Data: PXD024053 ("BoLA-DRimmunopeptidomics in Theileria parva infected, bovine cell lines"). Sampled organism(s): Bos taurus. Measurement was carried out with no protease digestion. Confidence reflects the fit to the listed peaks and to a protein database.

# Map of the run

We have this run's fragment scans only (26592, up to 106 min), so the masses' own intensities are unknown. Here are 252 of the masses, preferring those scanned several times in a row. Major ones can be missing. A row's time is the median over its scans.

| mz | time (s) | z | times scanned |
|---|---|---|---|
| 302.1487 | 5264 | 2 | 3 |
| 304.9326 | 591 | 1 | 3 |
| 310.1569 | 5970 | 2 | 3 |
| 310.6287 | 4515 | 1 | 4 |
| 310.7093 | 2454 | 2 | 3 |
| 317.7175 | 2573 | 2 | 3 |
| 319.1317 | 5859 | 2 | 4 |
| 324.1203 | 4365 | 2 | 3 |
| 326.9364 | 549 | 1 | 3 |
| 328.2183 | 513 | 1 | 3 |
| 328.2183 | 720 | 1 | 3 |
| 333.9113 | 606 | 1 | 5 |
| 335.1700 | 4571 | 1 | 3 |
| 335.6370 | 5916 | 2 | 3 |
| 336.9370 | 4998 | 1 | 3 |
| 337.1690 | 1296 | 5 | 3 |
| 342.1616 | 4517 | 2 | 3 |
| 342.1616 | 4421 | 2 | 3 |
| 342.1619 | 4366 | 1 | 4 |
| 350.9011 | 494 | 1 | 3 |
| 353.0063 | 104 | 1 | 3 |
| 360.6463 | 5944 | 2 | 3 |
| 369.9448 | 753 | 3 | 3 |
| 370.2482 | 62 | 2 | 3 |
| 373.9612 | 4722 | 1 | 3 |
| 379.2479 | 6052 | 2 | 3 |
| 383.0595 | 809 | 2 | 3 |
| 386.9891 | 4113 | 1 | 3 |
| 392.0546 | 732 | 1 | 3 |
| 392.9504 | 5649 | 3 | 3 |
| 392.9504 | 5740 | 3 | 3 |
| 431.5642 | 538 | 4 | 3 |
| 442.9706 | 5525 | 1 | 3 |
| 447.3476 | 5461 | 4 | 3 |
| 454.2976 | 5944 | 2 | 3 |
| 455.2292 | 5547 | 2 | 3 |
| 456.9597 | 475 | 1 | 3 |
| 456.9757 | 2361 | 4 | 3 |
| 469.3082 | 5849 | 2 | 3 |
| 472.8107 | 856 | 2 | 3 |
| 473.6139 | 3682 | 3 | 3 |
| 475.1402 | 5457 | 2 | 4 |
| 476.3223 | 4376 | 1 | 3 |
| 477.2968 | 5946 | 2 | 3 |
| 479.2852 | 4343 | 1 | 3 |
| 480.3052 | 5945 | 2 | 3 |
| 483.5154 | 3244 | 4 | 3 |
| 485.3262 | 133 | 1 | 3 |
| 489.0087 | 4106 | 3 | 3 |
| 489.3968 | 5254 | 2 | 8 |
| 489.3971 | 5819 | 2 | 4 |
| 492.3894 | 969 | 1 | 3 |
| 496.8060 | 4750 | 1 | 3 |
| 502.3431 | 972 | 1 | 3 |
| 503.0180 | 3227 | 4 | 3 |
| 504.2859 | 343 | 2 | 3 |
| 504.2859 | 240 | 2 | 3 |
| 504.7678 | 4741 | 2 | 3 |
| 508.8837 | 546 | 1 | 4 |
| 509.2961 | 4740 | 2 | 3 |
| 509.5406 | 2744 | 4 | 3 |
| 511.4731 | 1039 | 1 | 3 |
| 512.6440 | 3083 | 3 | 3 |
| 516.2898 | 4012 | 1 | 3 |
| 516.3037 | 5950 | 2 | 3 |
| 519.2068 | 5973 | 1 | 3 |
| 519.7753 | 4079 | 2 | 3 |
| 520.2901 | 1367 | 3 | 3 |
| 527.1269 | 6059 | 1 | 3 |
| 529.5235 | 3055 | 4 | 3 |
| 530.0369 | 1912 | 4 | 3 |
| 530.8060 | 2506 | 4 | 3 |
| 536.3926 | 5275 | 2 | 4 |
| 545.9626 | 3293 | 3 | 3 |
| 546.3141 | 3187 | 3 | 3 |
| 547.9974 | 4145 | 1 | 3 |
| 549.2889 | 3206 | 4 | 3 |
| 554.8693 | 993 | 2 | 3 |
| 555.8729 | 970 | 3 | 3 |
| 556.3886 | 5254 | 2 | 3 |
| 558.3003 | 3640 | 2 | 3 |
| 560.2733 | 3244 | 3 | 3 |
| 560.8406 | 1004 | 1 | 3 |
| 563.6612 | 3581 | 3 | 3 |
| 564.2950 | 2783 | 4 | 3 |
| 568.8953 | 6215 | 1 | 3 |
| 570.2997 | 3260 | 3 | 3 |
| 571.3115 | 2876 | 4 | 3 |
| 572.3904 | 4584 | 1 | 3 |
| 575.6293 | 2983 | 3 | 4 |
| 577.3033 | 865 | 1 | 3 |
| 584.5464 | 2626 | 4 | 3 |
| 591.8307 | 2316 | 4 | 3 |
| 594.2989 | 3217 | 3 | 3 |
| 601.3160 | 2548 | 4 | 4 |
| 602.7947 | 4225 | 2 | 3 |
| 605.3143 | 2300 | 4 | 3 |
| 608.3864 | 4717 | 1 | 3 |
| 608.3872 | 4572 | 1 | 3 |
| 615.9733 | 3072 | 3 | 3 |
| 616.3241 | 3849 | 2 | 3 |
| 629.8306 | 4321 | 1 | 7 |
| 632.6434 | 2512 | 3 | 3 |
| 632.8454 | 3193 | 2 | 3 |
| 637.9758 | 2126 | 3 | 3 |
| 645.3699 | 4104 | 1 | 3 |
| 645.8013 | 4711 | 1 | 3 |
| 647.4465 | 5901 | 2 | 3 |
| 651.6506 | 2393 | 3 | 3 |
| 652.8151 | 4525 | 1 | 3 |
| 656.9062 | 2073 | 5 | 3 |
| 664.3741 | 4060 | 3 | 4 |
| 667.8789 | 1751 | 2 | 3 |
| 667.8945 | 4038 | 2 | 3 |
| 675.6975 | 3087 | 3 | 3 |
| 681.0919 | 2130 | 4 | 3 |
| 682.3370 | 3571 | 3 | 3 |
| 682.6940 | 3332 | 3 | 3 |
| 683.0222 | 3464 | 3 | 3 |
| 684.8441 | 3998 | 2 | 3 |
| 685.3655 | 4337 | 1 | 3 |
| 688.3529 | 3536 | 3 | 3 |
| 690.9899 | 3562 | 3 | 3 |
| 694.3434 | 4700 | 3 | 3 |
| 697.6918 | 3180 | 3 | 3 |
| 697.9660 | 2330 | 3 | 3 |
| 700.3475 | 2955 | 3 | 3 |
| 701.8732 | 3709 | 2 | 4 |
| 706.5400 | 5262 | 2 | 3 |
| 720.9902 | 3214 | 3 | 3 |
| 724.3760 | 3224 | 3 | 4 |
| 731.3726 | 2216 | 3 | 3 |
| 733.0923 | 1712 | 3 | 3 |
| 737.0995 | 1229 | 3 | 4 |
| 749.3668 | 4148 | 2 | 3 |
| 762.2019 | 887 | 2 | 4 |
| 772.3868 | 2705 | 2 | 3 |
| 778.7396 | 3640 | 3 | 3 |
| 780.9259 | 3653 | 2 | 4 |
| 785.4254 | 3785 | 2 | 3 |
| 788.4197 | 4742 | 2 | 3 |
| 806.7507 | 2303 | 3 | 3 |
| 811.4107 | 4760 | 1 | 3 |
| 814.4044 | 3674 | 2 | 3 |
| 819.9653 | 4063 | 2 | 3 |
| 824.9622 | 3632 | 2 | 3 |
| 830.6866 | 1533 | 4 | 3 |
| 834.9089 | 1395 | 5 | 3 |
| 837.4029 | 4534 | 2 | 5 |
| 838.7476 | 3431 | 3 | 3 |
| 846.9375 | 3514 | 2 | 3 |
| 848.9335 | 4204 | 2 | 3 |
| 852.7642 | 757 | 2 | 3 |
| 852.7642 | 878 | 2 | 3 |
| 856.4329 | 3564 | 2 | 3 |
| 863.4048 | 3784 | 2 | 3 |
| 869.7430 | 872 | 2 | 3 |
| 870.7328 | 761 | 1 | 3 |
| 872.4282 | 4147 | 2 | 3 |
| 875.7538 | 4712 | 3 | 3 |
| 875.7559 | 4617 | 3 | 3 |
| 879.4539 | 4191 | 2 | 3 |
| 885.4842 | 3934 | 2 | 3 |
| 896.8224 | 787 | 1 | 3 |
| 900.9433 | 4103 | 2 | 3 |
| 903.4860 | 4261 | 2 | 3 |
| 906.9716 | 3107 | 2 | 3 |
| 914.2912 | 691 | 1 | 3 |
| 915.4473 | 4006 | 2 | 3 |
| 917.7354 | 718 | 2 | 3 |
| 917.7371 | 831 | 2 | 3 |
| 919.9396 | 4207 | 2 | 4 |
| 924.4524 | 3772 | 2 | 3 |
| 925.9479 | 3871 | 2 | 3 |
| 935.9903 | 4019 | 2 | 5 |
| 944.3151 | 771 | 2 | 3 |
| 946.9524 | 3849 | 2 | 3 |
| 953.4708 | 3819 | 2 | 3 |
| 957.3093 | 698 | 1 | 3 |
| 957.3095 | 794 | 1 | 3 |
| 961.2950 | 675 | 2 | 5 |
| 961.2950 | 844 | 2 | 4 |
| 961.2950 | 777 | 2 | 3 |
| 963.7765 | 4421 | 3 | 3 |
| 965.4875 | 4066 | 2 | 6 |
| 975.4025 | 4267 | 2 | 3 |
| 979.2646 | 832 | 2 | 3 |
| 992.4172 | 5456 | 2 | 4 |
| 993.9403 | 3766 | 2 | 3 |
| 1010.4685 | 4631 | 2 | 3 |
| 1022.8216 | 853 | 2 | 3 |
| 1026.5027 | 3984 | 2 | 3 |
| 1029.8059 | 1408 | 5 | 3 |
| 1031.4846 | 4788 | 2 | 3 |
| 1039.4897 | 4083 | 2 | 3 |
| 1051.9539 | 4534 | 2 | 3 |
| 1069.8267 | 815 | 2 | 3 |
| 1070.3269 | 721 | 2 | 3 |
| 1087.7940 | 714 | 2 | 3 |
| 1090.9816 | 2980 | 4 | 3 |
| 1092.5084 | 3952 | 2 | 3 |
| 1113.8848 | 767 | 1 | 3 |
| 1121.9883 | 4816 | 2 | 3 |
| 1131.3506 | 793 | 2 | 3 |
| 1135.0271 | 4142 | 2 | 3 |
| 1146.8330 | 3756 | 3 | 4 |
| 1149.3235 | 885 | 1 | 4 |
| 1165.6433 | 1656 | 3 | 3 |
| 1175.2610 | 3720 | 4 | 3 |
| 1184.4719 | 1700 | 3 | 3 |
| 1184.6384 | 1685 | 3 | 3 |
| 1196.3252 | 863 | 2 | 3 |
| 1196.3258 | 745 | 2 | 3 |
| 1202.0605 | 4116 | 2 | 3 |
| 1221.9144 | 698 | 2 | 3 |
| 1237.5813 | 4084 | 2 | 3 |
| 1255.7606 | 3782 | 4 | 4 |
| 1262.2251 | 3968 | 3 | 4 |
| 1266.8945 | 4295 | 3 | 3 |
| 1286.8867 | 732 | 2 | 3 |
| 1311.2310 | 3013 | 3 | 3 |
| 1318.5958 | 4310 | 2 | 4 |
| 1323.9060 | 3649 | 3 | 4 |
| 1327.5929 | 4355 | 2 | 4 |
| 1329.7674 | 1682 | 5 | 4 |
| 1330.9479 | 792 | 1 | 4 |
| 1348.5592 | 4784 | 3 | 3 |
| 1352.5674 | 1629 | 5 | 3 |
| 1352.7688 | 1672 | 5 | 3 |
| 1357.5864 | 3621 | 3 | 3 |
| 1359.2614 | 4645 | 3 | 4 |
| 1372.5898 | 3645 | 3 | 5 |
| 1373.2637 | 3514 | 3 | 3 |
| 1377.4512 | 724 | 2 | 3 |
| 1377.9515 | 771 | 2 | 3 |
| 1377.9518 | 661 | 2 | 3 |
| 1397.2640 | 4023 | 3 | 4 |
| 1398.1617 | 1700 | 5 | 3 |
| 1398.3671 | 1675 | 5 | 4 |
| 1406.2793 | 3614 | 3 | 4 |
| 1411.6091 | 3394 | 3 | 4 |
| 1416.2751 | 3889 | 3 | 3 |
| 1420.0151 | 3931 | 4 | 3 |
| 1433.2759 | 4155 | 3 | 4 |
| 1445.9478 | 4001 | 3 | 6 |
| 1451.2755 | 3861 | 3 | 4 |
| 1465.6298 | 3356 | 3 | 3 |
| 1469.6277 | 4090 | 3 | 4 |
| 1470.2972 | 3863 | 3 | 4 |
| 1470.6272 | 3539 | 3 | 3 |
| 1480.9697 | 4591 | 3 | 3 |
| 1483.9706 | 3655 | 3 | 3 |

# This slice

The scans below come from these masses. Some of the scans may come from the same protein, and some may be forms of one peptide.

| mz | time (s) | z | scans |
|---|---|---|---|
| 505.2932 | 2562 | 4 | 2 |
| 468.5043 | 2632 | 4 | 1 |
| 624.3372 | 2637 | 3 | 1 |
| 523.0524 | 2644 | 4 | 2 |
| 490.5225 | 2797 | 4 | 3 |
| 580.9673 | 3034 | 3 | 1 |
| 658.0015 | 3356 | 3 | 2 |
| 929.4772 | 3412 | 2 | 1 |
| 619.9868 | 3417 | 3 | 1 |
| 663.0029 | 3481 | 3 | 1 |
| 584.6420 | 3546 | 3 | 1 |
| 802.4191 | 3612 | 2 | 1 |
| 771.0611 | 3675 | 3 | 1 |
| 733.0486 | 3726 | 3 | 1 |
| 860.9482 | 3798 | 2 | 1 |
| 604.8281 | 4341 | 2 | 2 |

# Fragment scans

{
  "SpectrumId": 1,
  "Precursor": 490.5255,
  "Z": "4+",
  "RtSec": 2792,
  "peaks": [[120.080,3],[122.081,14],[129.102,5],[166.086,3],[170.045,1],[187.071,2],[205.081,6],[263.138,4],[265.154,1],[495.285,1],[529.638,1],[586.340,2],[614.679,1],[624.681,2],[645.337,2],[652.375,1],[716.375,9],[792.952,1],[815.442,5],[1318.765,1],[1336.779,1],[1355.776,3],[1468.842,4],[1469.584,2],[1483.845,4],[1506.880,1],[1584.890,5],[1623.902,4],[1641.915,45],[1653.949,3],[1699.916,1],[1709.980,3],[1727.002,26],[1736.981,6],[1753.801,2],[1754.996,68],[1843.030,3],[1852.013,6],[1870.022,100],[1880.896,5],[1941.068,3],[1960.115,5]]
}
Interpretation: [-17.0265]-QGNRIRSITKKAFTGLDA, good
From: Leucine rich repeats and immunoglobulin like domains 3 (LRIG3, A0AAA9SF70)
Assignments: 120.08 [imm. F]; 187.07 [y(2)-H2O]; 205.08 [y(2)]; 495.29 [b(13)+++]; 792.95 [b(14)++]; 1318.77 [b(12)-H2O]; 1336.78 [b(12)]; 1483.85 [b(13)]; 1584.89 [b(14)]; 1623.90 [b(15)-H2O]; 1641.92 [b(15)]; 1727.00 [a(16)]; 1736.98 [b(16)-H2O]; 1755.00 [b(16)]; 1852.01 [b(17)-H2O]; 1870.02 [b(17)]

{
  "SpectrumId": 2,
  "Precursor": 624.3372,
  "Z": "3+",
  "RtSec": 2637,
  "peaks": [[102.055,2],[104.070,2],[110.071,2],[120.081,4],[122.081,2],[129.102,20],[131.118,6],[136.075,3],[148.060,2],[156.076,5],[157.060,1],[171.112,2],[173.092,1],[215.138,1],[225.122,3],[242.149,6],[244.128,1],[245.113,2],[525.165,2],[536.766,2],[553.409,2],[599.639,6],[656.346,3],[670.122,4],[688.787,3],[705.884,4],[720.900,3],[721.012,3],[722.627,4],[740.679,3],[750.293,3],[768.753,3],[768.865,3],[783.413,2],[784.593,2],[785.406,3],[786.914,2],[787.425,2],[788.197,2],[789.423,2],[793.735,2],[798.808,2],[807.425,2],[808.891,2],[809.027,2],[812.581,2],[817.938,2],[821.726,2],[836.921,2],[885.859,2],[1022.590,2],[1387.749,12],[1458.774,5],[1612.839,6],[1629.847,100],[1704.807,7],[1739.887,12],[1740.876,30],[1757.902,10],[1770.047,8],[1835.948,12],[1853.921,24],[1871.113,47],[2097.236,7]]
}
Interpretation: LQGNAFSQMKKLQQLH, good
From: Leucine rich repeats and immunoglobulin like domains 3 (LRIG3, A0AAA9SF70)
Assignments: 110.07 [imm. H]; 120.08 [imm. F]; 156.08 [y(1)]; 225.12 [b(2)-NH3]; 242.15 [b(2)]; 786.91 [y(13)++]; 1387.75 [y(11)]; 1458.77 [y(12)]; 1629.85 [y(14)]; 1739.89 [y(15)-H2O]; 1740.88 [y(15)-NH3]; 1757.90 [y(15)]

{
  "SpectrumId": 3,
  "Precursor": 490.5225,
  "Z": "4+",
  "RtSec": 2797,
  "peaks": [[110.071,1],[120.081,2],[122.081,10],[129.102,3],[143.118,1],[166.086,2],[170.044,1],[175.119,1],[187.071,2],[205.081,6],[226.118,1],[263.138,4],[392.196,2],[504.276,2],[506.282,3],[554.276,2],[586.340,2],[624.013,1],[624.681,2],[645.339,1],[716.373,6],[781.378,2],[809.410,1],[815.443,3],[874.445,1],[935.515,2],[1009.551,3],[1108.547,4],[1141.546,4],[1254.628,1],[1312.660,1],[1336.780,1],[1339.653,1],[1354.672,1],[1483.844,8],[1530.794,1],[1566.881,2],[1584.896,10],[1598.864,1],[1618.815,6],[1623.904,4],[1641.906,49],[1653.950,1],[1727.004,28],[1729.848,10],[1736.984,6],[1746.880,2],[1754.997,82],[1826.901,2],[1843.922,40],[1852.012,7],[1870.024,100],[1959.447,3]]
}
Same precursor as scan 1 and at about the same time. The peaks in common include scan 1's b(12), b(13), b(14), b(15), b(16), b(17) and y(2).
Interpretation: [-17.0265]-QGNRIRSITKKAFTGLDA, good
From: Leucine rich repeats and immunoglobulin like domains 3 (LRIG3, A0AAA9SF70)
Assignments: 120.08 [imm. F]; 187.07 [y(2)-H2O]; 205.08 [y(2)]; 624.01 [b(17)+++]; 935.52 [b(17)++]; 1009.55 [b(9)]; 1336.78 [b(12)]; 1483.84 [b(13)]; 1566.88 [b(14)-H2O]; 1584.90 [b(14)]; 1623.90 [b(15)-H2O]; 1641.91 [b(15)]; 1727.00 [a(16)]; 1736.98 [b(16)-H2O]; 1755.00 [b(16)]; 1852.01 [b(17)-H2O]; 1870.02 [b(17)]

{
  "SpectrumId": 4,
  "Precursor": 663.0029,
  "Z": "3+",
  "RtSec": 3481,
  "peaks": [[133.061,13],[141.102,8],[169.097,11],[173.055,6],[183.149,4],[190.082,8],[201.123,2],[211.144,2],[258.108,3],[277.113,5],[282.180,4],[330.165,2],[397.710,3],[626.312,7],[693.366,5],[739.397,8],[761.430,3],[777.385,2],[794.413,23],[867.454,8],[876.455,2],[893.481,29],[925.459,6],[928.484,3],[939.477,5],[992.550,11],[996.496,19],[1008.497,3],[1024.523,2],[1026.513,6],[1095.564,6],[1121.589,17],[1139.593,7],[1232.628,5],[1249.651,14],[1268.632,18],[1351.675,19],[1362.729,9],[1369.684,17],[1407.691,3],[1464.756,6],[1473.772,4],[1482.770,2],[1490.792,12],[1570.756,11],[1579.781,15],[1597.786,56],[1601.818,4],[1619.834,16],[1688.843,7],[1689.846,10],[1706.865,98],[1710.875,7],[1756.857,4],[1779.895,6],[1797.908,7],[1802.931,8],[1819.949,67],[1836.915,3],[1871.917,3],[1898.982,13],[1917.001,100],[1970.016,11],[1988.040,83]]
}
Interpretation: EHLRQFQSLETLDLSGN, firm
From: Leucine rich repeats and immunoglobulin like domains 3 (LRIG3, A0AAA9SF70)
Assignments: 133.06 [y(1)]; 173.06 [y(2)-NH3]; 190.08 [y(2)]; 277.11 [y(3)]; 330.17 [SLE internal]; 626.31 [b(10)-NH3++]; 939.48 [b(7)]; 1008.50 [b(8)-H2O]; 1026.51 [b(8)]; 1121.59 [b(9)-H2O]; 1139.59 [b(9)]; 1268.63 [b(10)]; 1351.68 [b(11)-H2O]; 1369.68 [b(11)]; 1464.76 [b(12)-H2O]; 1482.77 [b(12)]; 1579.78 [b(13)-H2O]; 1597.79 [b(13)]; 1710.88 [b(14)]; 1779.90 [b(15)-H2O]; 1797.91 [b(15)]; 1836.92 [b(16)-H2O]
Likely interfering peptide: APISEQIQEVVTFREKN/3 at m/z 663.35, with 169.10 [b(2)]; 282.18 [b(3)]; 693.37 [y(5)]; 739.40 [b(7)]; 794.41 [y(6)]; 867.45 [b(8)]; 893.48 [y(7)]; 992.55 [y(8)]; 996.50 [b(9)]; 1095.56 [b(10)]; 1249.65 [y(10)]; 1362.73 [y(11)]; 1490.79 [y(12)]; 1619.83 [y(13)]; 1706.87 [y(14)]; 1819.95 [y(15)]; 1917.00 [y(16)]

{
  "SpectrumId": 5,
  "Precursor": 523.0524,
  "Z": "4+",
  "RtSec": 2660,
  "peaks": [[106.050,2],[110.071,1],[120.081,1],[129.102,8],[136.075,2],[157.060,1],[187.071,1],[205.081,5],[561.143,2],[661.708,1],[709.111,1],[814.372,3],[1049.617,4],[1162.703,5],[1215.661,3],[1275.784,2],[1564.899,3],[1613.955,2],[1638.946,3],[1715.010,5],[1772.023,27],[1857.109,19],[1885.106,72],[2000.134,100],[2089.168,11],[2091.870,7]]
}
Relative to scan 1, this peptide measures about 130.11 Da heavier. Recurring here: scan 1's y(2). Shifted by that mass: scan 1's b(13) to 1613.96 (b(14) here), b(14) to 1715.01 (b(15) here), b(15) to 1772.02 (b(16) here), b(16) to 1885.11 (b(17) here), b(17) to 2000.13 (b(18) here).
Interpretation: LQGNRIRSITKKAFTGLDA, good
From: Leucine rich repeats and immunoglobulin like domains 3 (LRIG3, A0AAA9SF70)
Assignments: 120.08 [imm. F]; 187.07 [y(2)-H2O]; 205.08 [y(2)]; 1613.96 [b(14)]; 1715.01 [b(15)]; 1772.02 [b(16)]; 1857.11 [a(17)]; 1885.11 [b(17)]; 2000.13 [b(18)]

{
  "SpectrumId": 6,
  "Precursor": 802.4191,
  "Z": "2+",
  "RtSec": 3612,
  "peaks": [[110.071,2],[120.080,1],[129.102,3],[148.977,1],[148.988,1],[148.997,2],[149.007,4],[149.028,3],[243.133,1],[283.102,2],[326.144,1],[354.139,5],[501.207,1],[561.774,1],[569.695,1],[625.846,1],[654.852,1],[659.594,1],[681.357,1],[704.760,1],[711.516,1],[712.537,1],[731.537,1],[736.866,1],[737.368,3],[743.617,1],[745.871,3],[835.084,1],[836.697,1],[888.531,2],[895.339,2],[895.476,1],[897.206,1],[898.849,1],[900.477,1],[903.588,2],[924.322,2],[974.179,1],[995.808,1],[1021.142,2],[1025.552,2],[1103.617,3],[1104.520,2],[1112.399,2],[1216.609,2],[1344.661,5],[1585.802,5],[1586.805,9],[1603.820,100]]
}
Interpretation: [-17.0265]-QGNAFSQMKKLQQL, good
From: Leucine rich repeats and immunoglobulin like domains 3 (LRIG3, A0AAA9SF70)
Assignments: 120.08 [imm. F]; 243.13 [y(2)-NH3]; 283.10 [b(3)]; 326.14 [a(4)]; 354.14 [b(4)]; 501.21 [b(5)]; 625.85 [y(10)++]; 736.87 [b(13)++]; 888.53 [y(7)]; 1103.62 [y(9)]; 1216.61 [b(11)]; 1344.66 [b(12)]; 1603.82 [p]

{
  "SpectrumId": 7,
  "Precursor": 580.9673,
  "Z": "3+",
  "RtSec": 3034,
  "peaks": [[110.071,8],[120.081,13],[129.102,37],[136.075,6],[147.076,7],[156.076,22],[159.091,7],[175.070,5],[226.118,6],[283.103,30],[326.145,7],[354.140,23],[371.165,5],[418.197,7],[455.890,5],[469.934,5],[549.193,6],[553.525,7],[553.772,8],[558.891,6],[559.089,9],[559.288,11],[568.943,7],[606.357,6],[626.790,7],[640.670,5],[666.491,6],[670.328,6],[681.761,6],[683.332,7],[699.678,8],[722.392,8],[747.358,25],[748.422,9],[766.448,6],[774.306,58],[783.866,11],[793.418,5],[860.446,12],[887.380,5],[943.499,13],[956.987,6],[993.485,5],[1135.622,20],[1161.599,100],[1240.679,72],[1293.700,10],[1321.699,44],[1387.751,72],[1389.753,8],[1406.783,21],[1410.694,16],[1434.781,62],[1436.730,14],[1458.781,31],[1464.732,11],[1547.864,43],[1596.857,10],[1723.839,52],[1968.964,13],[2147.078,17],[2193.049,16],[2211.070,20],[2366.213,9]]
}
Relative to scan 6, this peptide measures about 137.06 Da heavier. Shared peaks include scan 6's b(3) and b(4). Moved by the same mass: scan 6's y(9) to 1240.68 (y(10) here).
Interpretation: [-17.0265]-QGNAFSQMKKLQQLH, good
From: Leucine rich repeats and immunoglobulin like domains 3 (LRIG3, A0AAA9SF70)
Assignments: 110.07 [imm. H]; 120.08 [imm. F]; 156.08 [y(1)]; 283.10 [b(3)]; 326.15 [a(4)]; 354.14 [b(4)]; 766.45 [y(6)]; 1240.68 [y(10)]; 1387.75 [y(11)]; 1458.78 [y(12)]
Likely interfering peptide: LPQSYLIHEHM[+15.9949]VITDRIEN/4 at m/z 581.80, with 747.36 [y(6)]; 860.45 [y(7)]; 1464.73 [b(12)]; 2211.07 [y(18)]

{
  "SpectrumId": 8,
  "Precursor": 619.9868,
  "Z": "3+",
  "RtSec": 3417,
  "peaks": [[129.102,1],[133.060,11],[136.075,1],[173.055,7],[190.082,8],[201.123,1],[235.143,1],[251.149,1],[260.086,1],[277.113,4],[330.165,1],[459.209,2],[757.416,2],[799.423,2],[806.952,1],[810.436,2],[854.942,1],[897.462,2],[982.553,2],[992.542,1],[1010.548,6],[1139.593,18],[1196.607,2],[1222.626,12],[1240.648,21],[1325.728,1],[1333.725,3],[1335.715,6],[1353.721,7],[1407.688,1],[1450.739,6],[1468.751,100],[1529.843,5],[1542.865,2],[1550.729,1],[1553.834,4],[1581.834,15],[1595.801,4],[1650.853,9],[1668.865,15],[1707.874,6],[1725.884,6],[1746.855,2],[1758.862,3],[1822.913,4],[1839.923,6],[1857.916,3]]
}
Relative to scan 4, this peptide measures about 129.05 Da lighter. Recurring here: that scan's y(1), y(2) and y(3). Shifted by that mass: that scan's b(7) to 810.44 (b(6) here), b(8) to 897.46 (b(7) here), b(9) to 1010.55 (b(8) here), b(10) to 1139.59 (b(9) here), b(11) to 1240.65 (b(10) here).
Interpretation: HLRQFQSLETLDLSGN, firm
From: Leucine rich repeats and immunoglobulin like domains 3 (LRIG3, A0AAA9SF70)
Assignments: 133.06 [y(1)]; 173.06 [y(2)-NH3]; 190.08 [y(2)]; 201.12 [SL internal]; 251.15 [b(2)]; 260.09 [y(3)-NH3]; 277.11 [y(3)]; 330.17 [SLE internal]; 459.21 [ETLD internal]; 810.44 [b(6)]; 897.46 [b(7)]; 982.55 [a(8)]; 992.54 [b(8)-H2O]; 1010.55 [b(8)]; 1139.59 [b(9)]; 1222.63 [b(10)-H2O]; 1240.65 [b(10)]; 1325.73 [a(11)]; 1335.72 [b(11)-H2O]; 1353.72 [b(11)]; 1450.74 [b(12)-H2O]; 1468.75 [b(12)]; 1553.83 [a(13)]; 1581.83 [b(13)]; 1650.85 [b(14)-H2O]; 1668.87 [b(14)]; 1707.87 [b(15)-H2O]; 1725.88 [b(15)]

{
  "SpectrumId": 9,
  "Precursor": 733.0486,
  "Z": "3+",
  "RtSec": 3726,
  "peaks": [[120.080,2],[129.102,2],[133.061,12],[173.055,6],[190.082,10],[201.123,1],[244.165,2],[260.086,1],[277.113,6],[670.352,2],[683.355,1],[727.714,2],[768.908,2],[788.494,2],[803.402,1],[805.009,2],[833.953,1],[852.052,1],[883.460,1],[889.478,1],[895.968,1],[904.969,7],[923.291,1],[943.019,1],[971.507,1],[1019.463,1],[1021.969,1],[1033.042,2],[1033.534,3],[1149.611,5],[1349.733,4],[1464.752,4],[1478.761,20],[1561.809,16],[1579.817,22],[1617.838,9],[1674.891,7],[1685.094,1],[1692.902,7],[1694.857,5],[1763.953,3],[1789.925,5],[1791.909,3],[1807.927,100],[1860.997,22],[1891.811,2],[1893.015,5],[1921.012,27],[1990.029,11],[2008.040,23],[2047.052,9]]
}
Compared with scan 4, the neutral mass is about 210.14 Da heavier. Shared peaks include scan 4's y(1), y(2) and y(3). Shifted by that mass: that scan's b(7) to 1149.61 (b(9) here), b(9) to 1349.73 (b(11) here), b(10) to 1478.76 (b(12) here), b(11) to 1579.82 (b(13) here), b(12) to 1692.90 (b(14) here).
Interpretation: LPEHLRQFQSLETLDLSGN, firm
From: Leucine rich repeats and immunoglobulin like domains 3 (LRIG3, A0AAA9SF70)
Assignments: 120.08 [imm. F]; 133.06 [y(1)]; 173.06 [y(2)-NH3]; 190.08 [y(2)]; 201.12 [SL internal]; 260.09 [y(3)-NH3]; 277.11 [y(3)]; 1033.04 [b(18)++]; 1033.53 [b(18)++ isotope]; 1149.61 [b(9)]; 1349.73 [b(11)]; 1478.76 [b(12)]; 1561.81 [b(13)-H2O]; 1579.82 [b(13)]; 1674.89 [b(14)-H2O]; 1692.90 [b(14)]; 1789.93 [b(15)-H2O]; 1807.93 [b(15)]; 1893.02 [a(16)]; 1921.01 [b(16)]; 1990.03 [b(17)-H2O]; 2008.04 [b(17)]; 2047.05 [b(18)-H2O]

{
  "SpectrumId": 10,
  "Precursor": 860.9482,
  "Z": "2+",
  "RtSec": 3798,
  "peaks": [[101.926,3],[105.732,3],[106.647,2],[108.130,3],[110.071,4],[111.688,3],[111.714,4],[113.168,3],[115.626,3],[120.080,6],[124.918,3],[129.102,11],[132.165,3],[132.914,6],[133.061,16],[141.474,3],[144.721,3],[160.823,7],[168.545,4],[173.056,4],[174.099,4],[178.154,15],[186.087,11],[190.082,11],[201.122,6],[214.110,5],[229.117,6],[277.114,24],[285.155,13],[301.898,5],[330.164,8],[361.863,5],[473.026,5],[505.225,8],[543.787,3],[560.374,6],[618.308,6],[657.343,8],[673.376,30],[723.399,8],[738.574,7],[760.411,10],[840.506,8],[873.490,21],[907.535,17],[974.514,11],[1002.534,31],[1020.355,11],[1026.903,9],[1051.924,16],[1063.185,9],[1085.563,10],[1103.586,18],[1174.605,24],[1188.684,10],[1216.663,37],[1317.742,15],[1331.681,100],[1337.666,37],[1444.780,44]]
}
Compared with scan 8, the neutral mass is about 137.06 Da lighter. Shared peaks include that scan's y(1), y(2) and y(3). Shifted by that mass: that scan's b(6) to 673.38 (b(5) here), b(7) to 760.41 (b(6) here), b(8) to 873.49 (b(7) here), b(9) to 1002.53 (b(8) here), b(10) to 1103.59 (b(9) here).
Interpretation: LRQFQSLETLDLSGN, firm
From: Leucine rich repeats and immunoglobulin like domains 3 (LRIG3, A0AAA9SF70)
Assignments: 120.08 [imm. F]; 133.06 [y(1)]; 173.06 [y(2)-NH3]; 190.08 [y(2)]; 201.12 [SL internal]; 229.12 [LD internal]; 277.11 [y(3)]; 330.16 [SLE internal]; 505.23 [y(5)]; 543.79 [b(9)-NH3++]; 618.31 [y(6)]; 657.34 [b(11)-H2O++]; 673.38 [b(5)]; 760.41 [b(6)]; 873.49 [b(7)]; 1002.53 [b(8)]; 1085.56 [b(9)-H2O]; 1103.59 [b(9)]; 1216.66 [b(10)]; 1331.68 [b(11)]; 1444.78 [b(12)]

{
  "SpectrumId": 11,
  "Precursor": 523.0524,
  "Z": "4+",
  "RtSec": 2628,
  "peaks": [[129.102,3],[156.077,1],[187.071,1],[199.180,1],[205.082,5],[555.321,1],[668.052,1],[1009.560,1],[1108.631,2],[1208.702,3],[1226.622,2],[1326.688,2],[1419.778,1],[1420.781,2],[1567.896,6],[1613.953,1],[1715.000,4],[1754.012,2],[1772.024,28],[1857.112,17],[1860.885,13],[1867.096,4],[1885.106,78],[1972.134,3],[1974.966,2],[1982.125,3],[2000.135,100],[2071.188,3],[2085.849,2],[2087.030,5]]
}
The same precursor as scan 5. Recurring here: scan 5's b(14), b(15), b(16), b(17), b(18) and y(2).
Interpretation: LQGNRIRSITKKAFTGLDA, good
From: Leucine rich repeats and immunoglobulin like domains 3 (LRIG3, A0AAA9SF70)
Assignments: 187.07 [y(2)-H2O]; 205.08 [y(2)]; 1613.95 [b(14)]; 1715.00 [b(15)]; 1754.01 [b(16)-H2O]; 1772.02 [b(16)]; 1857.11 [a(17)]; 1867.10 [b(17)-H2O]; 1885.11 [b(17)]; 1972.13 [a(18)]; 1982.13 [b(18)-H2O]; 2000.14 [b(18)]

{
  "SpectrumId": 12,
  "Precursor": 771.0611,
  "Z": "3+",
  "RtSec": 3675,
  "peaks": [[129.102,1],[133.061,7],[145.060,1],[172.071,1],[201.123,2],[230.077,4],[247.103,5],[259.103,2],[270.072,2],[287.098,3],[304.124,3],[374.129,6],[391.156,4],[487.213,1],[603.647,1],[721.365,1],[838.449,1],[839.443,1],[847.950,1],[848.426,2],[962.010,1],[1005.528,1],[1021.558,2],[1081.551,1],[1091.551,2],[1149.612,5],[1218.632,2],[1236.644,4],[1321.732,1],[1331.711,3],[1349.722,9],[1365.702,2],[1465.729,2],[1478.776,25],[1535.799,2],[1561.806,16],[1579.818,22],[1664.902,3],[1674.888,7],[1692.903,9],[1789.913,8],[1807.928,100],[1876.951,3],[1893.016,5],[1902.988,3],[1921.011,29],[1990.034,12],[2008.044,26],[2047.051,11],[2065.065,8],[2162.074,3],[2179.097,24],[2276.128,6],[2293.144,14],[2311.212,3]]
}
Relative to scan 9, the neutral mass is about 114.04 Da heavier. The peaks in common include scan 9's b(11), b(12), b(13), b(14), b(15), b(16), b(17) and y(1). Shifted by that mass: that scan's y(2) to 304.12 (y(3) here), y(3) to 391.16 (y(4) here).
Interpretation: LPEHLRQFQSLETLDLSGNN, firm
From: Leucine rich repeats and immunoglobulin like domains 3 (LRIG3, A0AAA9SF70)
Assignments: 133.06 [y(1)]; 145.06 [SG internal]; 172.07 [GN internal]; 201.12 [SL internal]; 230.08 [y(2)-NH3]; 247.10 [y(2)]; 259.10 [SGN internal]; 287.10 [y(3)-NH3]; 304.12 [y(3)]; 374.13 [y(4)-NH3]; 391.16 [y(4)]; 487.21 [y(5)-NH3]; 1021.56 [b(8)]; 1081.55 [b(19)-NH3++]; 1149.61 [b(9)]; 1218.63 [b(10)-H2O]; 1236.64 [b(10)]; 1321.73 [a(11)]; 1331.71 [b(11)-H2O]; 1349.72 [b(11)]; 1478.78 [b(12)]; 1561.81 [b(13)-H2O]; 1579.82 [b(13)]; 1664.90 [a(14)]; 1674.89 [b(14)-H2O]; 1692.90 [b(14)]; 1789.91 [b(15)-H2O]; 1807.93 [b(15)]; 1893.02 [a(16)]; 1902.99 [b(16)-H2O]; 1921.01 [b(16)]; 1990.03 [b(17)-H2O]; 2008.04 [b(17)]; 2047.05 [b(18)-H2O]; 2065.07 [b(18)]; 2162.07 [b(19)-NH3]; 2179.10 [b(19)]

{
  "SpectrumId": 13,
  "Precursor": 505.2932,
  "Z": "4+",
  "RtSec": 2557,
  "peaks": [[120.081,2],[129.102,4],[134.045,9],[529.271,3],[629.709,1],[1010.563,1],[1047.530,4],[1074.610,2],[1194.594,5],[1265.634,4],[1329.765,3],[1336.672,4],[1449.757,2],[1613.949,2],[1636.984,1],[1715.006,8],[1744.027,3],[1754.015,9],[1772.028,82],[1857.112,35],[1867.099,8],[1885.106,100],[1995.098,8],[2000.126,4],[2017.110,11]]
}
Compared with scan 5, the neutral mass is about 71.04 Da lighter. Shared peaks include that scan's b(14), b(15), b(16) and b(17). Moved by the same mass: scan 5's y(2) to 134.05 (y(1) here).
Interpretation: LQGNRIRSITKKAFTGLD, tentative
From: Leucine rich repeats and immunoglobulin like domains 3 (LRIG3, A0AAA9SF70), if the peptide is right
Assignments: 120.08 [imm. F]; 134.05 [y(1)]; 1613.95 [b(14)]; 1715.01 [b(15)]; 1744.03 [a(16)]; 1754.02 [b(16)-H2O]; 1772.03 [b(16)]; 1857.11 [a(17)]; 1867.10 [b(17)-H2O]; 1885.11 [b(17)]

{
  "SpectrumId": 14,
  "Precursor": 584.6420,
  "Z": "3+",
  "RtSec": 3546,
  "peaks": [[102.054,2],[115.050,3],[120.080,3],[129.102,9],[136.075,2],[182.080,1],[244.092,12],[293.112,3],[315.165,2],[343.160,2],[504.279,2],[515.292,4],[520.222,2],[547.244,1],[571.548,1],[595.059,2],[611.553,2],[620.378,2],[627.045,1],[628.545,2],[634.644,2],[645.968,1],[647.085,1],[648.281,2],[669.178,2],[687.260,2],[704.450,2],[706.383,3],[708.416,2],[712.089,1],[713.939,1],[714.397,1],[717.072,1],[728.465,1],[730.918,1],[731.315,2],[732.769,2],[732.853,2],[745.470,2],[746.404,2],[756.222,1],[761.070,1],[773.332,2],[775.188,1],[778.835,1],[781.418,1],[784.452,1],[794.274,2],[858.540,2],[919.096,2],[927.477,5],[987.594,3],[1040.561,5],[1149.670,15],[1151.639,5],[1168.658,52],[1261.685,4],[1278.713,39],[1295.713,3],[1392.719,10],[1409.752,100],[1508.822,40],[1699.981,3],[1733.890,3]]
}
Interpretation: GGEVMEYTTILRLRN, good
From: Leucine rich repeats and immunoglobulin like domains 3 (LRIG3, A0AAA9SF70)
Assignments: 102.05 [imm. E]; 115.05 [b(2)]; 136.08 [imm. Y]; 244.09 [b(3)]; 293.11 [EY internal]; 315.17 [a(4)]; 343.16 [b(4)]; 746.40 [y(12)-NH3++]; 1149.67 [y(9)]; 1261.69 [y(10)-NH3]; 1278.71 [y(10)]; 1392.72 [y(11)-NH3]; 1409.75 [y(11)]; 1508.82 [y(12)]

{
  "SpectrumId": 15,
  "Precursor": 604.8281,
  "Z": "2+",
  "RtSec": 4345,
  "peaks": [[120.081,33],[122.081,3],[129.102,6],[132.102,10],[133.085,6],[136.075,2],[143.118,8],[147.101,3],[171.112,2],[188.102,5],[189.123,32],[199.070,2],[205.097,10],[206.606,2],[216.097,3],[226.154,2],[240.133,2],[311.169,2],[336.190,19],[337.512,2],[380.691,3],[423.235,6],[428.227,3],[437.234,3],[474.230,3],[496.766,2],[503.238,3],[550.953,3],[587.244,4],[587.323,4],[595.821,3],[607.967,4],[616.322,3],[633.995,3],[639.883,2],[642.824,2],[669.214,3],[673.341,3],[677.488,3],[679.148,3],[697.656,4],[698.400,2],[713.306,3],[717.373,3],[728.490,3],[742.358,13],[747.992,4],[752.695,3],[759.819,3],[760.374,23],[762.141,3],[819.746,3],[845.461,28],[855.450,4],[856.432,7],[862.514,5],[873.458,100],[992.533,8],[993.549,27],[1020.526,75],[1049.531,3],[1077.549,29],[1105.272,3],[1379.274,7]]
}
Interpretation: NTMRLGSIFGL, firm
From: 26S proteasome non-ATPase regulatory subunit 2 (PSMD2, P56701)
Assignments: 120.08 [imm. F]; 132.10 [y(1)]; 171.11 [y(2)-H2O]; 188.10 [a(2)]; 189.12 [y(2)]; 199.07 [b(2)-NH3]; 205.10 [FG internal]; 216.10 [b(2)]; 336.19 [y(3)]; 380.69 [b(7)++]; 428.23 [b(8)-H2O++]; 437.23 [b(8)++]; 503.24 [b(4)]; 595.82 [p-H2O++]; 616.32 [b(5)]; 673.34 [b(6)]; 742.36 [b(7)-H2O]; 760.37 [b(7)]; 845.46 [a(8)]; 855.45 [b(8)-H2O]; 856.43 [b(8)-NH3]; 862.51 [y(8)]; 873.46 [b(8)]; 992.53 [a(9)]; 993.55 [y(9)]; 1020.53 [b(9)]; 1077.55 [b(10)]

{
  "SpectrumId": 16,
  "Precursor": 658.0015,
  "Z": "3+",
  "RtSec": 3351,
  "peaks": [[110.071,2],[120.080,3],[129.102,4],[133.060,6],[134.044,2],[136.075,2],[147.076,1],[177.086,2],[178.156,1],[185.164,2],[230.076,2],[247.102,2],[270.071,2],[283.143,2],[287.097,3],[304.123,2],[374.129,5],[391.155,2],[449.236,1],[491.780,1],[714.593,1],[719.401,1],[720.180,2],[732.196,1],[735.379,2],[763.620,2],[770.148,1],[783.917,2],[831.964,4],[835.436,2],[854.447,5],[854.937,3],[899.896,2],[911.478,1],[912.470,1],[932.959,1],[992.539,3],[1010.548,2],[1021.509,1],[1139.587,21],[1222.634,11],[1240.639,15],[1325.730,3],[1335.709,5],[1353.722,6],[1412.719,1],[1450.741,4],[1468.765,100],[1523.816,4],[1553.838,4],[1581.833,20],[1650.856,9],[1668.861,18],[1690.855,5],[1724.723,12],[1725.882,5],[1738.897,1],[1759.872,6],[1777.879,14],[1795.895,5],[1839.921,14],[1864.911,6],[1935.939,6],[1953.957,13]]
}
Relative to scan 8, this peptide measures about 114.04 Da heavier. Recurring here: that scan's b(8), b(9), b(10), b(11), b(13), b(14), b(15) and y(1). Moved by the same mass: scan 8's y(2) to 304.12 (y(3) here), y(3) to 391.16 (y(4) here).
Interpretation: HLRQFQSLETLDLSGNN, firm
From: Leucine rich repeats and immunoglobulin like domains 3 (LRIG3, A0AAA9SF70)
Assignments: 110.07 [imm. H]; 120.08 [imm. F]; 133.06 [y(1)]; 230.08 [y(2)-NH3]; 247.10 [y(2)]; 287.10 [y(3)-NH3]; 304.12 [y(3)]; 374.13 [y(4)-NH3]; 391.16 [y(4)]; 449.24 [b(7)++]; 854.45 [b(15)-H2O++]; 854.94 [b(15)-NH3++]; 992.54 [b(8)-H2O]; 1010.55 [b(8)]; 1139.59 [b(9)]; 1222.63 [b(10)-H2O]; 1240.64 [b(10)]; 1325.73 [a(11)]; 1335.71 [b(11)-H2O]; 1353.72 [b(11)]; 1450.74 [b(12)-H2O]; 1553.84 [a(13)]; 1581.83 [b(13)]; 1650.86 [b(14)-H2O]; 1668.86 [b(14)]; 1725.88 [b(15)]; 1839.92 [b(16)]

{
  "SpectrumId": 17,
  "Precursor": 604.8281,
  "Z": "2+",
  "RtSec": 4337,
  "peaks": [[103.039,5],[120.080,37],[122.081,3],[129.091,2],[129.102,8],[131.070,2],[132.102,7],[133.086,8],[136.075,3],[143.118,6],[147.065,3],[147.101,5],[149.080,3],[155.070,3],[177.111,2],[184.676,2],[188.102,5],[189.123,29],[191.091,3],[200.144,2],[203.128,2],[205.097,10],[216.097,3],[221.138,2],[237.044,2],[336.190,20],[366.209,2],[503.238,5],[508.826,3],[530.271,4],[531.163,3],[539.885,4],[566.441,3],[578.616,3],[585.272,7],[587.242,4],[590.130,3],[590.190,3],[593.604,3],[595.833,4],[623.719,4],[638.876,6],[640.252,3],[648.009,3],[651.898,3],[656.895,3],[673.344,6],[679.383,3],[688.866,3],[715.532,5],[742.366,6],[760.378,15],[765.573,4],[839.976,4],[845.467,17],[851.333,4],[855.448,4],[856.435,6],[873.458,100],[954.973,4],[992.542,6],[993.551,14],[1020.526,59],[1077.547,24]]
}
The same precursor as scan 15 and at about the same time. Recurring here: that scan's b(7), b(8), b(9), b(10), y(1), y(2), y(3) and y(9).
Interpretation: NTMRLGSIFGL, firm
From: 26S proteasome non-ATPase regulatory subunit 2 (PSMD2, P56701)
Assignments: 120.08 [imm. F]; 132.10 [y(1)]; 188.10 [a(2)]; 189.12 [y(2)]; 205.10 [FG internal]; 216.10 [b(2)]; 336.19 [y(3)]; 503.24 [b(4)]; 530.27 [b(10)-H2O++]; 673.34 [b(6)]; 742.37 [b(7)-H2O]; 760.38 [b(7)]; 845.47 [a(8)]; 855.45 [b(8)-H2O]; 856.44 [b(8)-NH3]; 873.46 [b(8)]; 993.55 [y(9)]; 1020.53 [b(9)]; 1077.55 [b(10)]

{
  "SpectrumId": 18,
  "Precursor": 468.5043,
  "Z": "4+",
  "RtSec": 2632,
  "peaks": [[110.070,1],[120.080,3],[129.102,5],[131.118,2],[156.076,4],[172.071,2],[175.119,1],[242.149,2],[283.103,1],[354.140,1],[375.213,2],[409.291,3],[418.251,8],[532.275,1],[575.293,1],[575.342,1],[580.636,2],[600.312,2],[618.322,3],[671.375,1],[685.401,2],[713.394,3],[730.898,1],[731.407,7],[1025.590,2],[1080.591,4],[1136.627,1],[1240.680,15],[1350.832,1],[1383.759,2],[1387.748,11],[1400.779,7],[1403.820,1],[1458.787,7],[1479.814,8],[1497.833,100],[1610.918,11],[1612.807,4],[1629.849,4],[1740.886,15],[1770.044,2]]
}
Same neutral mass as scan 2, in a different charge state and at about the same time. The peaks in common include scan 2's b(2), y(1), y(11), y(12) and y(14).
Interpretation: LQGNAFSQMKKLQQLH, good
From: Leucine rich repeats and immunoglobulin like domains 3 (LRIG3, A0AAA9SF70)
Assignments: 110.07 [imm. H]; 120.08 [imm. F]; 156.08 [y(1)]; 242.15 [b(2)]; 1025.59 [y(8)]; 1136.63 [y(9)-NH3]; 1240.68 [y(10)]; 1387.75 [y(11)]; 1458.79 [y(12)]; 1629.85 [y(14)]; 1740.89 [y(15)-NH3]
Likely interfering peptide: KFPSGTLIPNGKRIIWDSRR/5 at m/z 469.07, with 175.12 [y(1)]; 418.25 [y(3)]; 618.32 [b(6)]; 731.41 [b(7)]; 1400.78 [y(11)]; 1497.83 [y(12)]; 1610.92 [y(13)]

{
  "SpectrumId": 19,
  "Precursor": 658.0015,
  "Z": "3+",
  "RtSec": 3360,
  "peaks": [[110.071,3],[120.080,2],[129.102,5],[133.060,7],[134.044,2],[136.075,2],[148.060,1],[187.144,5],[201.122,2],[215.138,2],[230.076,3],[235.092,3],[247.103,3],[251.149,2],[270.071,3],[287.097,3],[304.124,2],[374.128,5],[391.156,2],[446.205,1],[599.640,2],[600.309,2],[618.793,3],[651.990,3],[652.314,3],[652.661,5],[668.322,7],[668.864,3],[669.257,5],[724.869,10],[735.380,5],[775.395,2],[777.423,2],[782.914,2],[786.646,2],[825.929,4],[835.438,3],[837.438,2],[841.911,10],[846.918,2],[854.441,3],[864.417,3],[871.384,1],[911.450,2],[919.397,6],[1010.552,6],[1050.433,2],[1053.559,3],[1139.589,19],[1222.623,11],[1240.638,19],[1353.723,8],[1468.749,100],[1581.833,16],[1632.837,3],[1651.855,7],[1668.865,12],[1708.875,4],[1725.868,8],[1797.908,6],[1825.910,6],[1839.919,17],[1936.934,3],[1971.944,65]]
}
Same precursor as scan 16 and at about the same time. Shared peaks include scan 16's b(11), b(13), b(14), b(16), y(1), y(2), y(3) and y(4).
Interpretation: HLRQFQSLETLDLSGNN, firm
From: Leucine rich repeats and immunoglobulin like domains 3 (LRIG3, A0AAA9SF70)
Assignments: 110.07 [imm. H]; 120.08 [imm. F]; 133.06 [y(1)]; 187.14 [TL-CO internal]; 201.12 [SL internal]; 215.14 [TL internal]; 230.08 [y(2)-NH3]; 247.10 [y(2)]; 251.15 [b(2)]; 287.10 [y(3)-NH3]; 304.12 [y(3)]; 374.13 [y(4)-NH3]; 391.16 [y(4)]; 651.99 [p-H2O+++]; 782.91 [b(13)-NH3++]; 825.93 [b(14)-H2O++]; 854.44 [b(15)-H2O++]; 1010.55 [b(8)]; 1139.59 [b(9)]; 1222.62 [b(10)-H2O]; 1240.64 [b(10)]; 1353.72 [b(11)]; 1468.75 [b(12)]; 1581.83 [b(13)]; 1668.87 [b(14)]; 1839.92 [b(16)]

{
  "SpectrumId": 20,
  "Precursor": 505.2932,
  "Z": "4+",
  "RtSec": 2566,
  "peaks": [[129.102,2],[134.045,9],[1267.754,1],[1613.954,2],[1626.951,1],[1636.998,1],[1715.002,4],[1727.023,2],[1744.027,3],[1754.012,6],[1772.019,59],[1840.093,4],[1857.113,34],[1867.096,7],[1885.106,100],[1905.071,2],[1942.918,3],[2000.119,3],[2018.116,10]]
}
Compared with scan 5, the neutral mass is about 71.04 Da lighter. Shared peaks include that scan's b(14), b(15), b(16) and b(17). Shifted by that mass: scan 5's y(2) to 134.05 (y(1) here).
Interpretation: LQGNRIRSITKKAFTGLD, good
From: Leucine rich repeats and immunoglobulin like domains 3 (LRIG3, A0AAA9SF70)
Assignments: 134.05 [y(1)]; 1267.75 [b(11)]; 1613.95 [b(14)]; 1715.00 [b(15)]; 1744.03 [a(16)]; 1754.01 [b(16)-H2O]; 1772.02 [b(16)]; 1857.11 [a(17)]; 1867.10 [b(17)-H2O]; 1885.11 [b(17)]; 1905.07 [y(17)]

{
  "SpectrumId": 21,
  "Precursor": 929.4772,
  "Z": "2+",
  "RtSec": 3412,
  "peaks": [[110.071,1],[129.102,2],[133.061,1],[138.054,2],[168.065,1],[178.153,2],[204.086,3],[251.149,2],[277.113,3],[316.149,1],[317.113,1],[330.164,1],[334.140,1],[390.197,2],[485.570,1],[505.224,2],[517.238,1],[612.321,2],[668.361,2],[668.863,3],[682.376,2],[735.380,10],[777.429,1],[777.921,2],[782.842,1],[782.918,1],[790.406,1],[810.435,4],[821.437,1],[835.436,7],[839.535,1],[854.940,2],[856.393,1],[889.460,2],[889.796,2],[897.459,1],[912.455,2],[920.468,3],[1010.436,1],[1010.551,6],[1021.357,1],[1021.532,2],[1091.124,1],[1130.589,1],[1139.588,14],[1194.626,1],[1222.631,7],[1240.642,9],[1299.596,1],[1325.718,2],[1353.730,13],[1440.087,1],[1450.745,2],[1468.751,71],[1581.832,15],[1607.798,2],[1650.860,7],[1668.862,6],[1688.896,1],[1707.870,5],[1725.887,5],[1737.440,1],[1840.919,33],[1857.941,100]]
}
The same neutral mass as scan 8, in a different charge state and at about the same time. Recurring here: scan 8's b(10), b(11), b(12), b(13), b(14), b(15), y(1) and y(3).
Interpretation: HLRQFQSLETLDLSGN, firm
From: Leucine rich repeats and immunoglobulin like domains 3 (LRIG3, A0AAA9SF70)
Assignments: 110.07 [imm. H]; 133.06 [y(1)]; 251.15 [b(2)]; 277.11 [y(3)]; 316.15 [DLS internal]; 330.16 [SLE internal]; 390.20 [y(4)]; 505.22 [y(5)]; 668.36 [b(11)-H2O++]; 682.38 [b(5)]; 810.44 [b(6)]; 854.94 [b(15)-NH3++]; 897.46 [b(7)]; 920.47 [p-H2O++]; 1010.55 [b(8)]; 1139.59 [b(9)]; 1222.63 [b(10)-H2O]; 1240.64 [b(10)]; 1353.73 [b(11)]; 1450.75 [b(12)-H2O]; 1468.75 [b(12)]; 1581.83 [b(13)]; 1607.80 [y(14)]; 1650.86 [b(14)-H2O]; 1668.86 [b(14)]; 1707.87 [b(15)-H2O]; 1725.89 [b(15)]; 1857.94 [p]

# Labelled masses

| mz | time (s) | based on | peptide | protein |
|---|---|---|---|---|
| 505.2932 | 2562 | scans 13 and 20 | LQGNRIRSITKKAFTGLD | LRIG3 |
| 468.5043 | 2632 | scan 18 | LQGNAFSQMKKLQQLH | LRIG3 |
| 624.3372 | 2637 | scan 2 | LQGNAFSQMKKLQQLH | LRIG3 |
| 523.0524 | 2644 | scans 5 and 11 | LQGNRIRSITKKAFTGLDA | LRIG3 |
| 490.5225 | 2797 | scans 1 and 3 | [-17.0265]-QGNRIRSITKKAFTGLDA | LRIG3 |
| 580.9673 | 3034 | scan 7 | [-17.0265]-QGNAFSQMKKLQQLH | LRIG3 |
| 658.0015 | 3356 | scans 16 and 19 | HLRQFQSLETLDLSGNN | LRIG3 |
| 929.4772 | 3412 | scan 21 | HLRQFQSLETLDLSGN | LRIG3 |
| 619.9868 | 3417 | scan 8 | HLRQFQSLETLDLSGN | LRIG3 |
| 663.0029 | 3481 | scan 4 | EHLRQFQSLETLDLSGN | LRIG3 |
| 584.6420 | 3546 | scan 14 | GGEVMEYTTILRLRN | LRIG3 |
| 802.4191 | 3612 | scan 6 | [-17.0265]-QGNAFSQMKKLQQL | LRIG3 |
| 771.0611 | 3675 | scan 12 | LPEHLRQFQSLETLDLSGNN | LRIG3 |
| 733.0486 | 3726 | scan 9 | LPEHLRQFQSLETLDLSGN | LRIG3 |
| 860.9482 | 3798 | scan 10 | LRQFQSLETLDLSGN | LRIG3 |
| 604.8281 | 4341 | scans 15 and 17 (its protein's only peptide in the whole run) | NTMRLGSIFGL | PSMD2 (rests on one peptide) |

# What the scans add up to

- Scans 1, 2, 3, 4, 5, 6, 7, 8, 9, 10, 11, 12, 14, 16, 18, 19, 20 and 21: 13 peptides of Leucine rich repeats and immunoglobulin like domains 3 (LRIG3, A0AAA9SF70). These scans cover residues 260-279, 516-534, 548-563 and 679-693 of its 1242 residues. Scan 13 may belong here too.